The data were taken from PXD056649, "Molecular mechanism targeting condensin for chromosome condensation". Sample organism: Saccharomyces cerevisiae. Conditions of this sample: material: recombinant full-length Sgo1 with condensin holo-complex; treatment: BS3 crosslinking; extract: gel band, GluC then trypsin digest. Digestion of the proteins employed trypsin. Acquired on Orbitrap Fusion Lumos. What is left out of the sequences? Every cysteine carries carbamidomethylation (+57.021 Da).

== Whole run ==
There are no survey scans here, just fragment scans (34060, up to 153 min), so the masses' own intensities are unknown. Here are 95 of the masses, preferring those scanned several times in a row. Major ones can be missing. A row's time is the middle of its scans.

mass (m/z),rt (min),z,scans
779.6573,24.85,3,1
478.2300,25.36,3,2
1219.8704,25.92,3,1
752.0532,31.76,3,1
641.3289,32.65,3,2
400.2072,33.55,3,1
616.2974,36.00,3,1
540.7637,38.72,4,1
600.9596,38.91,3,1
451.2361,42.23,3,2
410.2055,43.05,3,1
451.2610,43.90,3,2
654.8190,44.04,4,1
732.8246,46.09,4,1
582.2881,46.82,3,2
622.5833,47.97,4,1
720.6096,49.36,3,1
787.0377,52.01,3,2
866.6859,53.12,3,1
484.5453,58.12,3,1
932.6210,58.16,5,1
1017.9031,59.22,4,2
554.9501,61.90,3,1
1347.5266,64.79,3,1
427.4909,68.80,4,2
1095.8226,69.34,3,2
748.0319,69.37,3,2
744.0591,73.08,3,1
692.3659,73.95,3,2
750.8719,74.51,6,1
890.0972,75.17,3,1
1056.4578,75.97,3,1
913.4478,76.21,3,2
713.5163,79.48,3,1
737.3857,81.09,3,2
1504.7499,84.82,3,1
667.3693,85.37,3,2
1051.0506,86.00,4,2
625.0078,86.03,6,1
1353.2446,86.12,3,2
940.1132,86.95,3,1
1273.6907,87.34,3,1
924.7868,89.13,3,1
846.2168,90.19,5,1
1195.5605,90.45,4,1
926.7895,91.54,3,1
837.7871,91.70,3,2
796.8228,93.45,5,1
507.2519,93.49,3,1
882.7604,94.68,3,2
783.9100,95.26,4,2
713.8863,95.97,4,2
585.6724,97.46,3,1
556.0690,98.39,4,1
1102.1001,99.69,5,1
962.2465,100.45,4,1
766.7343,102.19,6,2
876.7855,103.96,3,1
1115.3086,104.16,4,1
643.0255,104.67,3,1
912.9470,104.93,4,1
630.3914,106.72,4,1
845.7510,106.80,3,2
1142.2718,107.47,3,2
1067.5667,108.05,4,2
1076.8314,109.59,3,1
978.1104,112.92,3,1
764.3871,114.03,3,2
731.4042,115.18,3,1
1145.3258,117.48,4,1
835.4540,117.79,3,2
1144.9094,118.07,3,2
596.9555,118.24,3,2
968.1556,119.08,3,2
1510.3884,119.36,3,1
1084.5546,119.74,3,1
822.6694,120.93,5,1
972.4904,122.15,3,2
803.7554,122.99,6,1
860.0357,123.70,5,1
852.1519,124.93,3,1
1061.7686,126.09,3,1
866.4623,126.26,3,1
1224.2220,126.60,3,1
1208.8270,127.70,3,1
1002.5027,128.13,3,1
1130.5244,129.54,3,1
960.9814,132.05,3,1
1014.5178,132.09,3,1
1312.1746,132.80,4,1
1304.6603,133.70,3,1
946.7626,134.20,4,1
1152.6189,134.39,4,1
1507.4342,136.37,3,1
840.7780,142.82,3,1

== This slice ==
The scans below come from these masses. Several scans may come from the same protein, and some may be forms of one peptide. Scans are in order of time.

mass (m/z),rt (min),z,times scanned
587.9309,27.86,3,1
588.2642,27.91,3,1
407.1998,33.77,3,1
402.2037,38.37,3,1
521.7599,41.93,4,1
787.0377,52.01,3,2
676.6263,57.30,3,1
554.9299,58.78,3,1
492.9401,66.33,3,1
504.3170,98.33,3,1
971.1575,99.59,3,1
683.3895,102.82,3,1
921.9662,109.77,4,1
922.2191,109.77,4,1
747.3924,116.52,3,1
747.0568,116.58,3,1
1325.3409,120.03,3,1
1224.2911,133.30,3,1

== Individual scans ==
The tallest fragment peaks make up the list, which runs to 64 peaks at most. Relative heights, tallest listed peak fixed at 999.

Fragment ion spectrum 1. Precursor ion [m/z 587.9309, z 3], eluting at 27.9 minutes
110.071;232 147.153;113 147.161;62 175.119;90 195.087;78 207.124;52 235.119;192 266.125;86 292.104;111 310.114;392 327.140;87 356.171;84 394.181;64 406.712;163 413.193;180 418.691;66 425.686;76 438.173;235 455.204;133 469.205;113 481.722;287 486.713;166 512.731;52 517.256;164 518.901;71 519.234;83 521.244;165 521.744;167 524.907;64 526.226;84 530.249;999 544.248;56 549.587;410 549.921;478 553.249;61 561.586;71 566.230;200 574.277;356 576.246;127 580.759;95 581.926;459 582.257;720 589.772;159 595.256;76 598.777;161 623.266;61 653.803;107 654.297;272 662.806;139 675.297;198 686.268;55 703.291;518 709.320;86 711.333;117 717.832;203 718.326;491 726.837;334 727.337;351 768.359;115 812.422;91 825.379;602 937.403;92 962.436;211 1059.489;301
Possible sequences:
- DGHQQHPHGGHGPMNR: 99%
From: Protein PSP2 (PSP2, P50109)
Assigned peaks: y1 175.119, y4 517.256, y5 574.277, y6 711.333, y6(2+) 356.171, y7 768.359, y8 825.379, y8(2+) 413.193, y9 962.436, y9(2+) 481.722, y10 1059.489, y10(2+) 530.249, y11(2+) 598.777, y12(2+) 662.806, y13(2+) 726.837, y15(3+) 549.587, b3 310.114, b4 438.173, b5 566.230, b6 703.291, b8 937.403, b8(2+) 469.205, b10(2+) 526.226, b12(2+) 623.266, y12-NH3(2+) 654.297, y13-NH3(2+) 718.326, b3-H2O 292.104, b6-NH3 686.268, a6 675.297, prec-H2O(3+) 581.926, prec-NH3(3+) 582.257, internal-GH 195.087, internal-HP-CO 207.124, internal-HP 235.119, internal-HQ 266.125, internal-HQQ 394.181, imm(H) 110.071, y15(3+) iso1 549.921, y13(2+) iso1 727.337

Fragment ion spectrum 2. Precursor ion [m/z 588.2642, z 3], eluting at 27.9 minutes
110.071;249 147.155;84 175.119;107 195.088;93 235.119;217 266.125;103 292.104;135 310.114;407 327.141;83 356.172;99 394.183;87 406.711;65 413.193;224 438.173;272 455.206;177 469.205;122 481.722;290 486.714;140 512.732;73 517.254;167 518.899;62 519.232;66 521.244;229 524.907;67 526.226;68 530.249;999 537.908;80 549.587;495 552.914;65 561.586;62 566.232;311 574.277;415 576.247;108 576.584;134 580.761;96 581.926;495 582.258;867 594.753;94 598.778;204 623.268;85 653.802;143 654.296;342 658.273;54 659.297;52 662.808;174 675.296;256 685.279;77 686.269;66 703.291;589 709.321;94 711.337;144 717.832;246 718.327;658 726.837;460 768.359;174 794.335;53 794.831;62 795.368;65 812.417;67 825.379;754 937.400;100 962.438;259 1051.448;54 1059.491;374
Possible sequences:
- DGHQQHPHGGHGPMNR with an M+1 precursor: 99%
From: Protein PSP2 (PSP2, P50109)
Assigned peaks: y1 175.119, y4 517.254, y5 574.277, y6 711.337, y6(2+) 356.172, y7 768.359, y8 825.379, y8(2+) 413.193, y9 962.438, y9(2+) 481.722, y10 1059.491, y10(2+) 530.249, y11(2+) 598.778, y12(2+) 662.808, y13(2+) 726.837, y14(2+) 795.368, y15(3+) 549.587, b3 310.114, b4 438.173, b5 566.232, b6 703.291, b8 937.400, b8(2+) 469.205, b10 1051.448, b10(2+) 526.226, b11(2+) 594.753, b12(2+) 623.268, b15(2+) 794.335, y12-NH3(2+) 654.296, y13-NH3(2+) 718.327, b3-H2O 292.104, b6-H2O 685.279, b6-NH3 686.269, a6 675.296, prec-H2O(3+) 581.926, prec-NH3(3+) 582.258, internal-GH 195.088, internal-HP 235.119, internal-HQ 266.125, internal-HQQ 394.183, imm(H) 110.071, b15(2+) iso1 794.831

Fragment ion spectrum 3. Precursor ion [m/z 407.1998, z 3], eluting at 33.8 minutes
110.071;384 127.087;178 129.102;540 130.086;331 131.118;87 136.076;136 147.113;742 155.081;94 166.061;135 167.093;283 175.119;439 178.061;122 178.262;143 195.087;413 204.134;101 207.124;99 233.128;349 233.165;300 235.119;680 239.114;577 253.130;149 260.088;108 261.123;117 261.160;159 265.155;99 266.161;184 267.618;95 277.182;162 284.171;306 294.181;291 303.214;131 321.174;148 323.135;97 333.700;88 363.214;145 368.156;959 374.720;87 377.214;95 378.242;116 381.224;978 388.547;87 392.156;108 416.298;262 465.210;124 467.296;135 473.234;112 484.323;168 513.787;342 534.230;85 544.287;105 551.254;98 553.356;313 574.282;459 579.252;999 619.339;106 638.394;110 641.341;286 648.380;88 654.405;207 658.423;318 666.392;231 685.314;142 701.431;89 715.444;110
Possible sequences:
- THEPNPYPHK: 99%
From: Lysine--tRNA ligase, cytoplasmic (KRS1, P15180)
Assigned peaks: y1 147.113, y2 284.171, y3 381.224, y4 544.287, y5 641.341, y5(2+) 321.174, b2 239.114, b3 368.156, b4 465.210, b5 579.252, y1-H2O 129.102, y1-NH3 130.086, y2-H2O 266.161, y3-H2O 363.214, y9-NH3(2+) 551.254, imm(H) 110.071, imm(Y) 136.076

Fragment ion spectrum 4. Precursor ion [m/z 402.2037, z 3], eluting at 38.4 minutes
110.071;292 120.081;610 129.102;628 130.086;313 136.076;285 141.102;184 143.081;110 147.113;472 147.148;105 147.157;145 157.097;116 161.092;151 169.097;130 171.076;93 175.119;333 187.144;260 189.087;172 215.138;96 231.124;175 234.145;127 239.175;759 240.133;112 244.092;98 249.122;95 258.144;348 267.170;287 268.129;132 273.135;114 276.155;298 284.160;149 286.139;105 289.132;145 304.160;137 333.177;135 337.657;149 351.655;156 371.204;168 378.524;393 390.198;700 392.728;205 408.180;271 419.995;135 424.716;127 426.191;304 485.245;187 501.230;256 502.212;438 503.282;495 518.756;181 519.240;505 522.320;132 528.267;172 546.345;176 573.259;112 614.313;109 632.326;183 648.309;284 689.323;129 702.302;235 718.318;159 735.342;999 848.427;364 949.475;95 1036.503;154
Possible sequences:
- APSTLSYNHSK: 99%
From: RNA-binding protein NAB6 (NAB6, Q03735)
Assigned peaks: y1 147.113, y2 234.145, y3 371.204, y4 485.245, y5 648.309, y6 735.342, y7 848.427, y7(2+) 424.716, y8 949.475, y9 1036.503, y9(2+) 518.756, y10(3+) 378.524, b2 169.097, y1-H2O 129.102, y1-NH3 130.086, y6-NH3 718.318, a2 141.102, internal-PST-H2O 268.129, internal-PST 286.139, imm(H) 110.071, imm(Y) 136.076
Likely co-fragmented peptide: CKHFELGGEK, 3+, precursor 402.20. Ions: y2 276.155, b2 289.132, y3 333.177, y4 390.198, b3 426.191, y5 503.282, b4 573.259, y6 632.326, b5 702.302

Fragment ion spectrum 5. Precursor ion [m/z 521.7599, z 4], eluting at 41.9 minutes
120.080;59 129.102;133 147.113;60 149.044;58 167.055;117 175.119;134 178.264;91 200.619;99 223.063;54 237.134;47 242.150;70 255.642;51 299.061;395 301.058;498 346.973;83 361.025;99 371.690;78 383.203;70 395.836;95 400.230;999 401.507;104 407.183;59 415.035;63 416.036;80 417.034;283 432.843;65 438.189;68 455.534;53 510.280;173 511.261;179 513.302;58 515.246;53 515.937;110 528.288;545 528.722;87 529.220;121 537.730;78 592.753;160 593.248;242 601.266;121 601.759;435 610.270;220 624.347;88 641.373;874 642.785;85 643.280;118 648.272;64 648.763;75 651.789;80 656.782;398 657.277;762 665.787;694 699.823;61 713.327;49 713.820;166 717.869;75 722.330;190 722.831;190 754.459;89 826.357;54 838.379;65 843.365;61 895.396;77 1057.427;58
Possible sequences:
- QHQHQHYDQQILQPQR: 90%
From: Ubiquitin carboxyl-terminal hydrolase 7 (UBP7, P40453)
Assigned peaks: y1 175.119, y3 400.230, y3(2+) 200.619, y4 528.288, y5 641.373, y6 754.459, b8(2+) 537.730, b9(2+) 601.759, b9(3+) 401.507, b10(2+) 665.787, b11(2+) 722.330, y3-NH3 383.203, y4-H2O 510.280, y4-NH3 511.261, y5-NH3 624.347, b8-NH3 1057.427, b8-H2O(2+) 528.722, b8-NH3(2+) 529.220, b9-H2O(2+) 592.753, b9-NH3(2+) 593.248, b10-H2O(2+) 656.782, b10-NH3(2+) 657.277, b11-H2O(2+) 713.327, b11-NH3(2+) 713.820, internal-QI 242.150, b11(2+) iso1 722.831

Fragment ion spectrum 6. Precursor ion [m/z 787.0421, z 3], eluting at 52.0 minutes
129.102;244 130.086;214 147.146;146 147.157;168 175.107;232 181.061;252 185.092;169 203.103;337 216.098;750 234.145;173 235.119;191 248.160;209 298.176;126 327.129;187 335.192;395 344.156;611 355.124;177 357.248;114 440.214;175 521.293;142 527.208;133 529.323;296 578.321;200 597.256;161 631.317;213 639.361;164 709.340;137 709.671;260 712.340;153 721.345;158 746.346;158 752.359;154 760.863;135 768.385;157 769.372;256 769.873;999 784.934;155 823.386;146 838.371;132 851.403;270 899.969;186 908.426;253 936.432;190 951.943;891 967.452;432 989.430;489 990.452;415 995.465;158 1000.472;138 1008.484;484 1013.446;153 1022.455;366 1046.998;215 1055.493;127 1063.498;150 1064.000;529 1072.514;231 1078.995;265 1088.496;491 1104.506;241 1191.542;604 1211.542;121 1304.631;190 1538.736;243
Possible sequences:
- SQQLSNYPHISHGSACASVTSK: 99%
From: Transposon Ty1-DR5 Gag-Pol polyprotein (TY1B-DR5, P0C2I2) (or a close relative)
Assigned peaks: y2 234.145, y3 335.192, y5 521.293, y7 752.359, y10 967.452, y11 1104.506, y12 1191.542, y13 1304.631, y14(2+) 721.345, y15 1538.736, y15(2+) 769.873, y16(2+) 851.403, y17(2+) 908.426, y18(2+) 951.943, y19(2+) 1008.484, y20(2+) 1072.514, b2 216.098, b3 344.156, b9 1055.493, b20(2+) 1063.498, y1-H2O 129.102, y1-NH3 130.086, y14-H2O(2+) 712.340, y15-H2O(2+) 760.863, y20-NH3(2+) 1064.000, b3-NH3 327.129, b4-NH3 440.214, internal-PH 235.119

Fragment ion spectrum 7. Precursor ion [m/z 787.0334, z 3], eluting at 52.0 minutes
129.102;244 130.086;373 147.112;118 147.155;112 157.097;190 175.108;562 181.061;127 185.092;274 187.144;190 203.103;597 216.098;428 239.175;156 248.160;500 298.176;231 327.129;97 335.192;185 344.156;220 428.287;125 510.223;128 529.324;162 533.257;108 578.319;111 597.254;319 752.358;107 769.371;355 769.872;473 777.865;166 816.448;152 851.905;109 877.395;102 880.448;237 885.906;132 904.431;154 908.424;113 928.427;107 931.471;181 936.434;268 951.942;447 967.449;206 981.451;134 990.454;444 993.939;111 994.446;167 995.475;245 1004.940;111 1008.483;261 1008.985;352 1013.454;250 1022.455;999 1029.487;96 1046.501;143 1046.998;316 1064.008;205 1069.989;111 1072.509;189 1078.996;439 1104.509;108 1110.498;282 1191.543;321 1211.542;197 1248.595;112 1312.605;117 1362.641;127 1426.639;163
Same precursor as scan 6 and at about the same time. Recurring here: scan 6's y10, y11, y12, y15(2+), y17(2+), y18(2+), y19(2+) and y20(2+).
Possible sequences:
- SQQLSNYPHISHGSACASVTSK: 90%
From: Transposon Ty1-DR5 Gag-Pol polyprotein (TY1B-DR5, P0C2I2) (or a close relative)
Assigned peaks: y1 147.112, y3 335.192, y7 752.358, y10 967.449, y11 1104.509, y12 1191.543, y15(2+) 769.872, y17(2+) 908.424, y18(2+) 951.942, y19(2+) 1008.483, y20(2+) 1072.509, b2 216.098, b3 344.156, y1-H2O 129.102, y1-NH3 130.086, b3-NH3 327.129, y19(2+) iso1 1008.985

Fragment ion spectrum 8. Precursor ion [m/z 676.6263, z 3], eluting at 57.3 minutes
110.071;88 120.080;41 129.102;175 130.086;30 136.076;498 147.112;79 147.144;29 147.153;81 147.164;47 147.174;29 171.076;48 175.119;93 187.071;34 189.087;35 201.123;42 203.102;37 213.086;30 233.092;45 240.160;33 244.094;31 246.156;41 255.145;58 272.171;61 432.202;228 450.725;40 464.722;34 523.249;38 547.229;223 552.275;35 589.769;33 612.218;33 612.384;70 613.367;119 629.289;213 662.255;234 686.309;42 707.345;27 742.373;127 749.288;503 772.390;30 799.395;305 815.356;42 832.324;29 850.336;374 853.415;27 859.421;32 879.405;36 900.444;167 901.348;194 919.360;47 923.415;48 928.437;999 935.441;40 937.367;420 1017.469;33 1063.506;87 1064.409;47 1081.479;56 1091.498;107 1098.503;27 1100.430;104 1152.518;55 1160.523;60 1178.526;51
Possible sequences:
- LERDDLGEYSTSDDCPR: 99%
From: Chromatin structure-remodeling complex subunit RSC1 (RSC1, P53236)
Assigned peaks: y1 175.119, y2 272.171, y3 432.202, y4 547.229, y5 662.255, y6 749.288, y7 850.336, y8 937.367, y9 1100.430, b5 629.289, b6 742.373, b7 799.395, b8 928.437, b8(2+) 464.722, b9 1091.498, b10 1178.526, b10(2+) 589.769, y2-NH3 255.145, y7-H2O 832.324, y8-H2O 919.360, b10-H2O 1160.523, a8 900.444, a9 1063.506, internal-ST-H2O 171.076, internal-GE 187.071, internal-ST 189.087, imm(Y) 136.076

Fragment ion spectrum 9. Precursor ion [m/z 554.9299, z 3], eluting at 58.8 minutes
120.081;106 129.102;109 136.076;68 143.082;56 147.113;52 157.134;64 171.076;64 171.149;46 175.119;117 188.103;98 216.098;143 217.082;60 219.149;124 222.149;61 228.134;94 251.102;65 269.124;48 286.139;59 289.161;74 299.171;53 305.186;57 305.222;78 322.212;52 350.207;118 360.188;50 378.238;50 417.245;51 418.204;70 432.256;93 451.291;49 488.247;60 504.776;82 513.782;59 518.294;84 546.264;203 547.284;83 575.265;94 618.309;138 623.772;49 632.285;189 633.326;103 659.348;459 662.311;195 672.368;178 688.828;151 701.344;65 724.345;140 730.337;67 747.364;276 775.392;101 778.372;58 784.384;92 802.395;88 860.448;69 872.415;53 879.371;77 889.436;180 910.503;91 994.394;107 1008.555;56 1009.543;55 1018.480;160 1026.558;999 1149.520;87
Possible sequences:
- NTALNMENLDDERK: 99%
From: Guanine nucleotide-binding protein subunit beta 1 (GPB1, Q08886)
Assigned peaks: y1 147.113, y3 432.256, y4 547.284, y5 662.311, y6 775.392, y7 889.436, y8 1018.480, y9 1149.520, y9(2+) 575.265, y10(2+) 632.285, y11(2+) 688.828, y12(2+) 724.345, b2 216.098, y1-H2O 129.102, y7-NH3 872.415, y10-NH3(2+) 623.772, b3-H2O 269.124, a2 188.103, internal-ALN 299.171

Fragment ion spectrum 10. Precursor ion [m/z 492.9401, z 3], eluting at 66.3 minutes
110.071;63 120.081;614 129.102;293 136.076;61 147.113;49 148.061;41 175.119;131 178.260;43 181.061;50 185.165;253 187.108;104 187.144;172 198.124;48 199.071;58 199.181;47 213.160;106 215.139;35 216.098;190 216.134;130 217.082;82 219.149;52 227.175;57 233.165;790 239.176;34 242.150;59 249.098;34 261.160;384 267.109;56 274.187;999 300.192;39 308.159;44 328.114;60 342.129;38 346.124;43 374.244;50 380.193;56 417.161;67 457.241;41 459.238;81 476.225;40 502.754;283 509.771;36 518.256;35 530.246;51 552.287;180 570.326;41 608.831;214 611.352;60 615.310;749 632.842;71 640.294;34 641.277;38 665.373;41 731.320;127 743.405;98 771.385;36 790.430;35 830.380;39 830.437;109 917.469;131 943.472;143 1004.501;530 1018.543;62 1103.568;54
Possible sequences:
- FLLVSSSKPEDVR: 99%
From: Guanine nucleotide-binding protein subunit beta 1 (GPB1, Q08886)
Assigned peaks: y1 175.119, y2 274.187, y4 518.256, y5 615.310, y5(2+) 308.159, y6 743.405, y7 830.437, y8 917.469, y8(2+) 459.238, y9 1004.501, y9(2+) 502.754, y10 1103.568, y10(2+) 552.287, y11(2+) 608.831, y12(2+) 665.373, b2 261.160, b3 374.244, a2 233.165, internal-LV-CO 185.165, internal-VS 187.108, internal-SK-H2O 198.124, internal-LL-CO 199.181, internal-LV 213.160, internal-SK 216.134, internal-LL 227.175, internal-LVS 300.192, internal-PED 342.129, imm(F) 120.081

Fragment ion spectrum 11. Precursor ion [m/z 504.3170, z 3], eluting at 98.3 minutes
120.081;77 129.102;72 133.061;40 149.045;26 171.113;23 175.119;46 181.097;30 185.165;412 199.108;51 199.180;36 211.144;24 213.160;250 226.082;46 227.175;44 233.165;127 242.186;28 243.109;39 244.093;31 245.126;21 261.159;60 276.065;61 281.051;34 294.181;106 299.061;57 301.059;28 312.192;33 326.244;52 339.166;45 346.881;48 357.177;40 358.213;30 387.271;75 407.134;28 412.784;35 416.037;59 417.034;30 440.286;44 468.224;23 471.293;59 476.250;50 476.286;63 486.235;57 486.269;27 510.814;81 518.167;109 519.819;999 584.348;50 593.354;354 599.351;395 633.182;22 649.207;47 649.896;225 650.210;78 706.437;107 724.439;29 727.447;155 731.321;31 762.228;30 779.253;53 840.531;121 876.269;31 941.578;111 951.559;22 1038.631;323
Possible sequences:
- VLLFPTLKPDVLR: 99%
From: Lysine--tRNA ligase, cytoplasmic (KRS1, P15180)
Assigned peaks: y1 175.119, y3 387.271, y5 599.351, y6 727.447, y7 840.531, y8 941.578, y8(2+) 471.293, y9 1038.631, y9(2+) 519.819, y10(2+) 593.354, y11(2+) 649.896, y12(2+) 706.437, b2 213.160, b3 326.244, y9-H2O(2+) 510.814, y10-H2O(2+) 584.348, a2 185.165, internal-PT-CO 171.113, internal-PT-H2O 181.097, internal-PT 199.108, internal-LL-CO 199.180, internal-LL 227.175, internal-LF-CO 233.165, internal-LK 242.186, internal-LF 261.159, internal-PTL-H2O 294.181, internal-PTL 312.192, internal-LFP 358.213, internal-PTLK 440.286, imm(F) 120.081

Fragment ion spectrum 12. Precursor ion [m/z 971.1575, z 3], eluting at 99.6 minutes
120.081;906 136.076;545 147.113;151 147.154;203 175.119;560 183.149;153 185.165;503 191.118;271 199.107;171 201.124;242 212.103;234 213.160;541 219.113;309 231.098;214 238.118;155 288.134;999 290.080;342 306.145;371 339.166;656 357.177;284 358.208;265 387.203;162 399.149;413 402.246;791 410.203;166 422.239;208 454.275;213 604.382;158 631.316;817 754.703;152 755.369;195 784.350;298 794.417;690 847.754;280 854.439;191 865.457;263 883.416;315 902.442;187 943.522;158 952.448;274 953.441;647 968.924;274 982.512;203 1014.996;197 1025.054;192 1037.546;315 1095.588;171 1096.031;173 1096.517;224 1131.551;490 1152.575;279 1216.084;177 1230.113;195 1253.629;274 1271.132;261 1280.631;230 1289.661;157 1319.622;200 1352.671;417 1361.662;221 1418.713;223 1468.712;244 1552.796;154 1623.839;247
Possible sequences:
- AFSVPADDLSGQVASLSLDTAAPQDHGLK with an M+1 precursor: 90%
From: Ubiquitin carboxyl-terminal hydrolase 7 (UBP7, P40453)
Assigned peaks: y1 147.113, y4 454.275, y7 794.417, y8 865.457, y10 1037.546, y11 1152.575, y13 1352.671, y15 1552.796, y16 1623.839, y25(2+) 1253.629, b2 219.113, b3 306.145, b3-H2O 288.134, b4-H2O 387.203, a2 191.118, internal-PADD 399.149, imm(F) 120.081

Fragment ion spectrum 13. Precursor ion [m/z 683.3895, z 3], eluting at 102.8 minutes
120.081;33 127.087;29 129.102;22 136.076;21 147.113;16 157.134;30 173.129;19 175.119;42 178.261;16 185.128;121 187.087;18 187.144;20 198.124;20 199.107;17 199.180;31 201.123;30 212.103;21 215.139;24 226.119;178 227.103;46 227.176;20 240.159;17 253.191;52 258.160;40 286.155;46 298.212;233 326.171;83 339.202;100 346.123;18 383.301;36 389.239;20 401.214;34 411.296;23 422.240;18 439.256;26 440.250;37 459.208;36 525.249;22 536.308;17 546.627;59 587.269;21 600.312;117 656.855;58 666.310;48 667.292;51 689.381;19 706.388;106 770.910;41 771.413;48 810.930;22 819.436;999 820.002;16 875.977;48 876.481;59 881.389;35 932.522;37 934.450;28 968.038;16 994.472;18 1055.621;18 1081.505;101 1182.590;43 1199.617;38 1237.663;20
Possible sequences:
- LALLPEVIPTPAFREPER: 99%
From: Ubiquitin carboxyl-terminal hydrolase 7 (UBP7, P40453)
Assigned peaks: y1 175.119, y3 401.214, y10 1199.617, y10(2+) 600.312, y11(2+) 656.855, y12(2+) 706.388, y13(2+) 770.910, y14(2+) 819.436, y15(2+) 875.977, y16(2+) 932.522, y17(2+) 968.038, b2 185.128, b3 298.212, b4 411.296, y2-H2O 286.155, y10-NH3 1182.590, y14-NH3(2+) 810.930, a2 157.134, a4 383.301, internal-PT 199.107, internal-LL-CO 199.180, internal-PE 227.103, internal-LL 227.176, internal-PEV 326.171, internal-LPEV 439.256, internal-PEVIP 536.308, imm(F) 120.081, y13(2+) iso1 771.413, y15(2+) iso1 876.481

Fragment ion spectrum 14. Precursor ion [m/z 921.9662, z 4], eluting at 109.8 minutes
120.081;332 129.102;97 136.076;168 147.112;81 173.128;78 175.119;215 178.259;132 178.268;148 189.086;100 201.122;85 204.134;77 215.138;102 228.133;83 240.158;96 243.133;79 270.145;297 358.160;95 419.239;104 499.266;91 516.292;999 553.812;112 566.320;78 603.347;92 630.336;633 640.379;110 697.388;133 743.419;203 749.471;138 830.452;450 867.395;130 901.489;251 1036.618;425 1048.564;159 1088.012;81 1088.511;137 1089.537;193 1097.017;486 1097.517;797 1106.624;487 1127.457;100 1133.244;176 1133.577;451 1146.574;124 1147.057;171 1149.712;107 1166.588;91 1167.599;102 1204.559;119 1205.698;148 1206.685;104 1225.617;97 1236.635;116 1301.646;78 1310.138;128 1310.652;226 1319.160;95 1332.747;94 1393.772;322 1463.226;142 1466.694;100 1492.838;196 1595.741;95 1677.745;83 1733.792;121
Possible sequences:
- TSVPVRPSVLLEDVPSIYHEDDTSFASLNPPFR: 99%
From: Ubiquitin carboxyl-terminal hydrolase 7 (UBP7, P40453)
Assigned peaks: y1 175.119, y3 419.239, y4 516.292, y5 630.336, y6 743.419, y7 830.452, y8 901.489, y9 1048.564, y11 1236.635, y13 1466.694, y14 1595.741, y19(2+) 1097.017, y30(3+) 1133.244, b2 189.086, b6 640.379, b10 1036.618, b11 1149.712, b13 1393.772, b13(2+) 697.388, b14 1492.838, b21(2+) 1167.599, b24(2+) 1319.160, b30(3+) 1089.537, y4-NH3 499.266, y19-H2O(2+) 1088.012, y19-NH3(2+) 1088.511, b3-H2O 270.145, b24-H2O(2+) 1310.138, b24-NH3(2+) 1310.652, b27-NH3(2+) 1463.226, internal-SI-CO 173.128, internal-SI 201.122, internal-LE-CO 215.138, internal-LN 228.133, internal-LE 243.133, internal-LED 358.160, imm(F) 120.081, imm(Y) 136.076, y19(2+) iso1 1097.517, y30(3+) iso1 1133.577

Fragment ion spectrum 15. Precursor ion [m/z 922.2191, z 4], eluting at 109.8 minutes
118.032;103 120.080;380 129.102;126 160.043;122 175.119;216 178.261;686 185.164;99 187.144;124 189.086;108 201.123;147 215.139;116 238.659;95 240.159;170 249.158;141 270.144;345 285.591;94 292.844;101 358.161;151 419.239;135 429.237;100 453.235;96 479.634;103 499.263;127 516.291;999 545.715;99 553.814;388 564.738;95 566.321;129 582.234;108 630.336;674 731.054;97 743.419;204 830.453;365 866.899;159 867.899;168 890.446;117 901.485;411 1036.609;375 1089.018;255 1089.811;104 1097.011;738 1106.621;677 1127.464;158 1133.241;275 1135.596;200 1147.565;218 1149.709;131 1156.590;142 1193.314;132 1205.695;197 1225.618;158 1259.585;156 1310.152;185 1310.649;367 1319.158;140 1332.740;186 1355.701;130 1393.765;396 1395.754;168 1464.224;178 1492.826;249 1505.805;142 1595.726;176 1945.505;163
Possible sequences:
- TSVPVRPSVLLEDVPSIYHEDDTSFASLNPPFR with an M+1 precursor: 99%
From: Ubiquitin carboxyl-terminal hydrolase 7 (UBP7, P40453)
Assigned peaks: y1 175.119, y3 419.239, y4 516.291, y5 630.336, y6 743.419, y7 830.453, y8 901.485, y10 1135.596, y14 1595.726, y15(2+) 866.899, y19(2+) 1097.011, y30(3+) 1133.241, b2 189.086, b10 1036.609, b11 1149.709, b13 1393.765, b14 1492.826, b24(2+) 1319.158, y4-NH3 499.263, y22-H2O(2+) 1259.585, b3-H2O 270.144, b24-H2O(2+) 1310.152, b24-NH3(2+) 1310.649, internal-SI 201.123, internal-LED 358.161, imm(F) 120.080

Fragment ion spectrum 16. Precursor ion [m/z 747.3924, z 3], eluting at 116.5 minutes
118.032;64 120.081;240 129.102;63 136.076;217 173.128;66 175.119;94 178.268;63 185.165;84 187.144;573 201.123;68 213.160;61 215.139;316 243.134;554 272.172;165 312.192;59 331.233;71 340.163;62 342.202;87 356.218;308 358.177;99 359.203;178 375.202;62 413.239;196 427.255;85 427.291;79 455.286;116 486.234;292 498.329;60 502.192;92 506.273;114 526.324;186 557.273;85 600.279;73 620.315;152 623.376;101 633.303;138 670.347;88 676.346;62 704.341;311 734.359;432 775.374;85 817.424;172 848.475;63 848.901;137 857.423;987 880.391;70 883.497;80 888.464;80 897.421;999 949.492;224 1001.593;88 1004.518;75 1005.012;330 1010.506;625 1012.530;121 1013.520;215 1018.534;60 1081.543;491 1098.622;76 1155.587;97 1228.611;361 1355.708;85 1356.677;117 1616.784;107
Possible sequences:
- IELVAPPYQFAIYNNFSPR with an M+1 precursor: 99%
From: Guanine nucleotide-binding protein subunit beta 1 (GPB1, Q08886)
Assigned peaks: y1 175.119, y2 272.172, y3 359.203, y4 506.273, y5 620.315, y6 734.359, y7 897.421, y8 1010.506, y9 1081.543, y10 1228.611, y11 1356.677, y13 1616.784, y14(2+) 857.423, b2 243.134, b3 356.218, b4 455.286, b5 526.324, b6 623.376, b8 883.497, y7-NH3 880.391, y14-NH3(2+) 848.901, a2 215.139, a4 427.291, a5 498.329, internal-LV-CO 185.165, internal-LV 213.160, internal-ELV 342.202, internal-PPY 358.177, internal-ELVA 413.239, internal-PPYQ 486.234, internal-PPYQF 633.303, internal-PPYQFA 704.341, imm(F) 120.081, imm(Y) 136.076

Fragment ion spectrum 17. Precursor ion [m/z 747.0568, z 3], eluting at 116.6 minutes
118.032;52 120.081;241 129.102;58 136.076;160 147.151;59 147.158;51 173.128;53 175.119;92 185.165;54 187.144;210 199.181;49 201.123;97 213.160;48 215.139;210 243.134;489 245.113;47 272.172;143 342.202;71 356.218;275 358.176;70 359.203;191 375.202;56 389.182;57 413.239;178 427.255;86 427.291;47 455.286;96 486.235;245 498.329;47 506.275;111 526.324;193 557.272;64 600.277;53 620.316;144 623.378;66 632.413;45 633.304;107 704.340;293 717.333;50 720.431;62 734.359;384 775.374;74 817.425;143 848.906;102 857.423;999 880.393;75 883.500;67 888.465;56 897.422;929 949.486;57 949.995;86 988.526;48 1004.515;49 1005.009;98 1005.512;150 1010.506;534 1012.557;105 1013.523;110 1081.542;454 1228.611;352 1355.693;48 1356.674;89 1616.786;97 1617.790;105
Possible sequences:
- IELVAPPYQFAIYNNFSPR: 99%
From: Guanine nucleotide-binding protein subunit beta 1 (GPB1, Q08886)
Assigned peaks: y1 175.119, y2 272.172, y3 359.203, y4 506.275, y5 620.316, y6 734.359, y7 897.422, y8 1010.506, y9 1081.542, y10 1228.611, y11 1356.674, y13 1616.786, y14(2+) 857.423, b2 243.134, b3 356.218, b4 455.286, b5 526.324, b6 623.378, b7 720.431, b8 883.500, y6-NH3 717.333, y7-NH3 880.393, y14-NH3(2+) 848.906, a2 215.139, a4 427.291, a5 498.329, internal-LV-CO 185.165, internal-LV 213.160, internal-ELV 342.202, internal-PPY 358.176, internal-PYQ 389.182, internal-ELVA 413.239, internal-PPYQ 486.235, internal-PPYQF 633.304, internal-PPYQFA 704.340, imm(F) 120.081, imm(Y) 136.076, y13 iso1 1617.790

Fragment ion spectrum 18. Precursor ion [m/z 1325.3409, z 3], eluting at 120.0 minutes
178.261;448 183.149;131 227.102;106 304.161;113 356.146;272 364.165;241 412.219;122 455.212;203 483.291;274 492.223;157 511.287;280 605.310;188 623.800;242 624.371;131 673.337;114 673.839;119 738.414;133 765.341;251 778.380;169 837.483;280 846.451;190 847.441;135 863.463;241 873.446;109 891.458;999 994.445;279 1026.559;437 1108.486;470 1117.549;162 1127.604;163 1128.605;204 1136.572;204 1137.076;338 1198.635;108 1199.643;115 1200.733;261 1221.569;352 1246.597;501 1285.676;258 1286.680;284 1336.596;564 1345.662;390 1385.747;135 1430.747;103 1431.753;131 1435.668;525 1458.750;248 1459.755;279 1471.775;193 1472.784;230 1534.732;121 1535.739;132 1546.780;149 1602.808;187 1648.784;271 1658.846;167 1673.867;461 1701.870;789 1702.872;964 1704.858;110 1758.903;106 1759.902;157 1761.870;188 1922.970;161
Possible sequences:
- IYRDETLPEEVISGVPLGSGVINVVDLNTQCLQGCK with an M+1 precursor: 99%
From: Guanine nucleotide-binding protein subunit beta 1 (GPB1, Q08886)
Assigned peaks: y3 364.165, y4 492.223, y5 605.310, y6 765.341, y8 994.445, y9 1108.486, y10 1221.569, y11 1336.596, y12 1435.668, y13 1534.732, y14 1648.784, y15 1761.870, y21(2+) 1136.572, b6 778.380, b7 891.458, b9 1117.549, b10 1246.597, b10(2+) 623.800, b11 1345.662, b11(2+) 673.337, b12 1458.750, b14 1602.808, b15 1701.870, y32-NH3(2+) 1704.858, b7-H2O 873.446, a7 863.463, a12 1430.747, a15 1673.867, internal-PE 227.102, internal-PEE 356.146, internal-PLGSG 412.219, internal-PEEV 455.212, internal-PLGSGV 511.287, b11(2+) iso1 673.839, y21(2+) iso1 1137.076, a12 iso1 1431.753, b12 iso1 1459.755, y13 iso1 1535.739, b15 iso1 1702.872

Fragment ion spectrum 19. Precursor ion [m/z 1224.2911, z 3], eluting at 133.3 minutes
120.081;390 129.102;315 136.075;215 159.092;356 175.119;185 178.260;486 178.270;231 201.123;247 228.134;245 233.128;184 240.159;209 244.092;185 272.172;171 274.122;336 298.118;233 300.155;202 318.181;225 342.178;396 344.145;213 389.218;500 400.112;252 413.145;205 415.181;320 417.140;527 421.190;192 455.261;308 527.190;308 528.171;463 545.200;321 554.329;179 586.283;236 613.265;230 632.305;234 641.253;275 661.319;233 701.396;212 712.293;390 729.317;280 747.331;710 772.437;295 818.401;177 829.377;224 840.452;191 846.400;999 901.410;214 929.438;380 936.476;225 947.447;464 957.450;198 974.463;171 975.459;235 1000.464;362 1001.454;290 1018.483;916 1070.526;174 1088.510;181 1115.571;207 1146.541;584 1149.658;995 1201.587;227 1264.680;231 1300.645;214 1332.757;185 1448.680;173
Possible sequences:
- ICFVTFIEAPSAVQFYANSFIDPIVLHGNMLR with an M+1 precursor: 60%
From: RNA-binding protein NAB6 (NAB6, Q03735), if the peptide is right
Assigned peaks: y1 175.119, y7 840.452, y10 1149.658, y11 1264.680, b2 274.122, b3 421.190, imm(F) 120.081, imm(Y) 136.075

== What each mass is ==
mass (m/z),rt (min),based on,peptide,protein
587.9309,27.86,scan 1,DGHQQHPHGGHGPMNR,PSP2
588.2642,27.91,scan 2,DGHQQHPHGGHGPMNR with an M+1 precursor,PSP2
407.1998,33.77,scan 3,THEPNPYPHK,KRS1
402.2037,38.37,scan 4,APSTLSYNHSK,NAB6
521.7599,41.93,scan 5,QHQHQHYDQQILQPQR,UBP7
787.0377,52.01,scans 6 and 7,SQQLSNYPHISHGSACASVTSK,TY1B-DR5 (or a close relative)
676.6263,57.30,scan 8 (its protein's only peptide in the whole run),LERDDLGEYSTSDDCPR,RSC1 (rests on one peptide)
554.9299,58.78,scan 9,NTALNMENLDDERK,GPB1
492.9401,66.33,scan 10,FLLVSSSKPEDVR,GPB1
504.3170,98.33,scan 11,VLLFPTLKPDVLR,KRS1
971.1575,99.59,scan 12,AFSVPADDLSGQVASLSLDTAAPQDHGLK with an M+1 precursor,UBP7
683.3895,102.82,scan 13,LALLPEVIPTPAFREPER,UBP7
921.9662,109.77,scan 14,TSVPVRPSVLLEDVPSIYHEDDTSFASLNPPFR,UBP7
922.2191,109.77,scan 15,TSVPVRPSVLLEDVPSIYHEDDTSFASLNPPFR with an M+1 precursor,UBP7
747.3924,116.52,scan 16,IELVAPPYQFAIYNNFSPR with an M+1 precursor,GPB1
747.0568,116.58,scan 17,IELVAPPYQFAIYNNFSPR,GPB1
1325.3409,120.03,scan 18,IYRDETLPEEVISGVPLGSGVINVVDLNTQCLQGCK with an M+1 precursor,GPB1
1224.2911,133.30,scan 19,ICFVTFIEAPSAVQFYANSFIDPIVLHGNMLR with an M+1 precursor (uncertain),"NAB6, if the peptide is right"

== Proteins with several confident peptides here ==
- Scans 3 and 11: 2 peptides of Lysine--tRNA ligase, cytoplasmic (KRS1, P15180). These scans cover residues 87-96 and 570-582 of its 591 residues.
- Scans 5, 12, 13, 14 and 15: 4 peptides of Ubiquitin carboxyl-terminal hydrolase 7 (UBP7, P40453). These scans cover residues 153-181, 209-226, 228-260 and 574-589 of its 1071 residues.
- Scans 9, 10, 16, 17 and 18: 4 peptides of Guanine nucleotide-binding protein subunit beta 1 (GPB1, Q08886). These scans cover residues 136-149, 225-237, 436-454 and 790-825 of its 897 residues.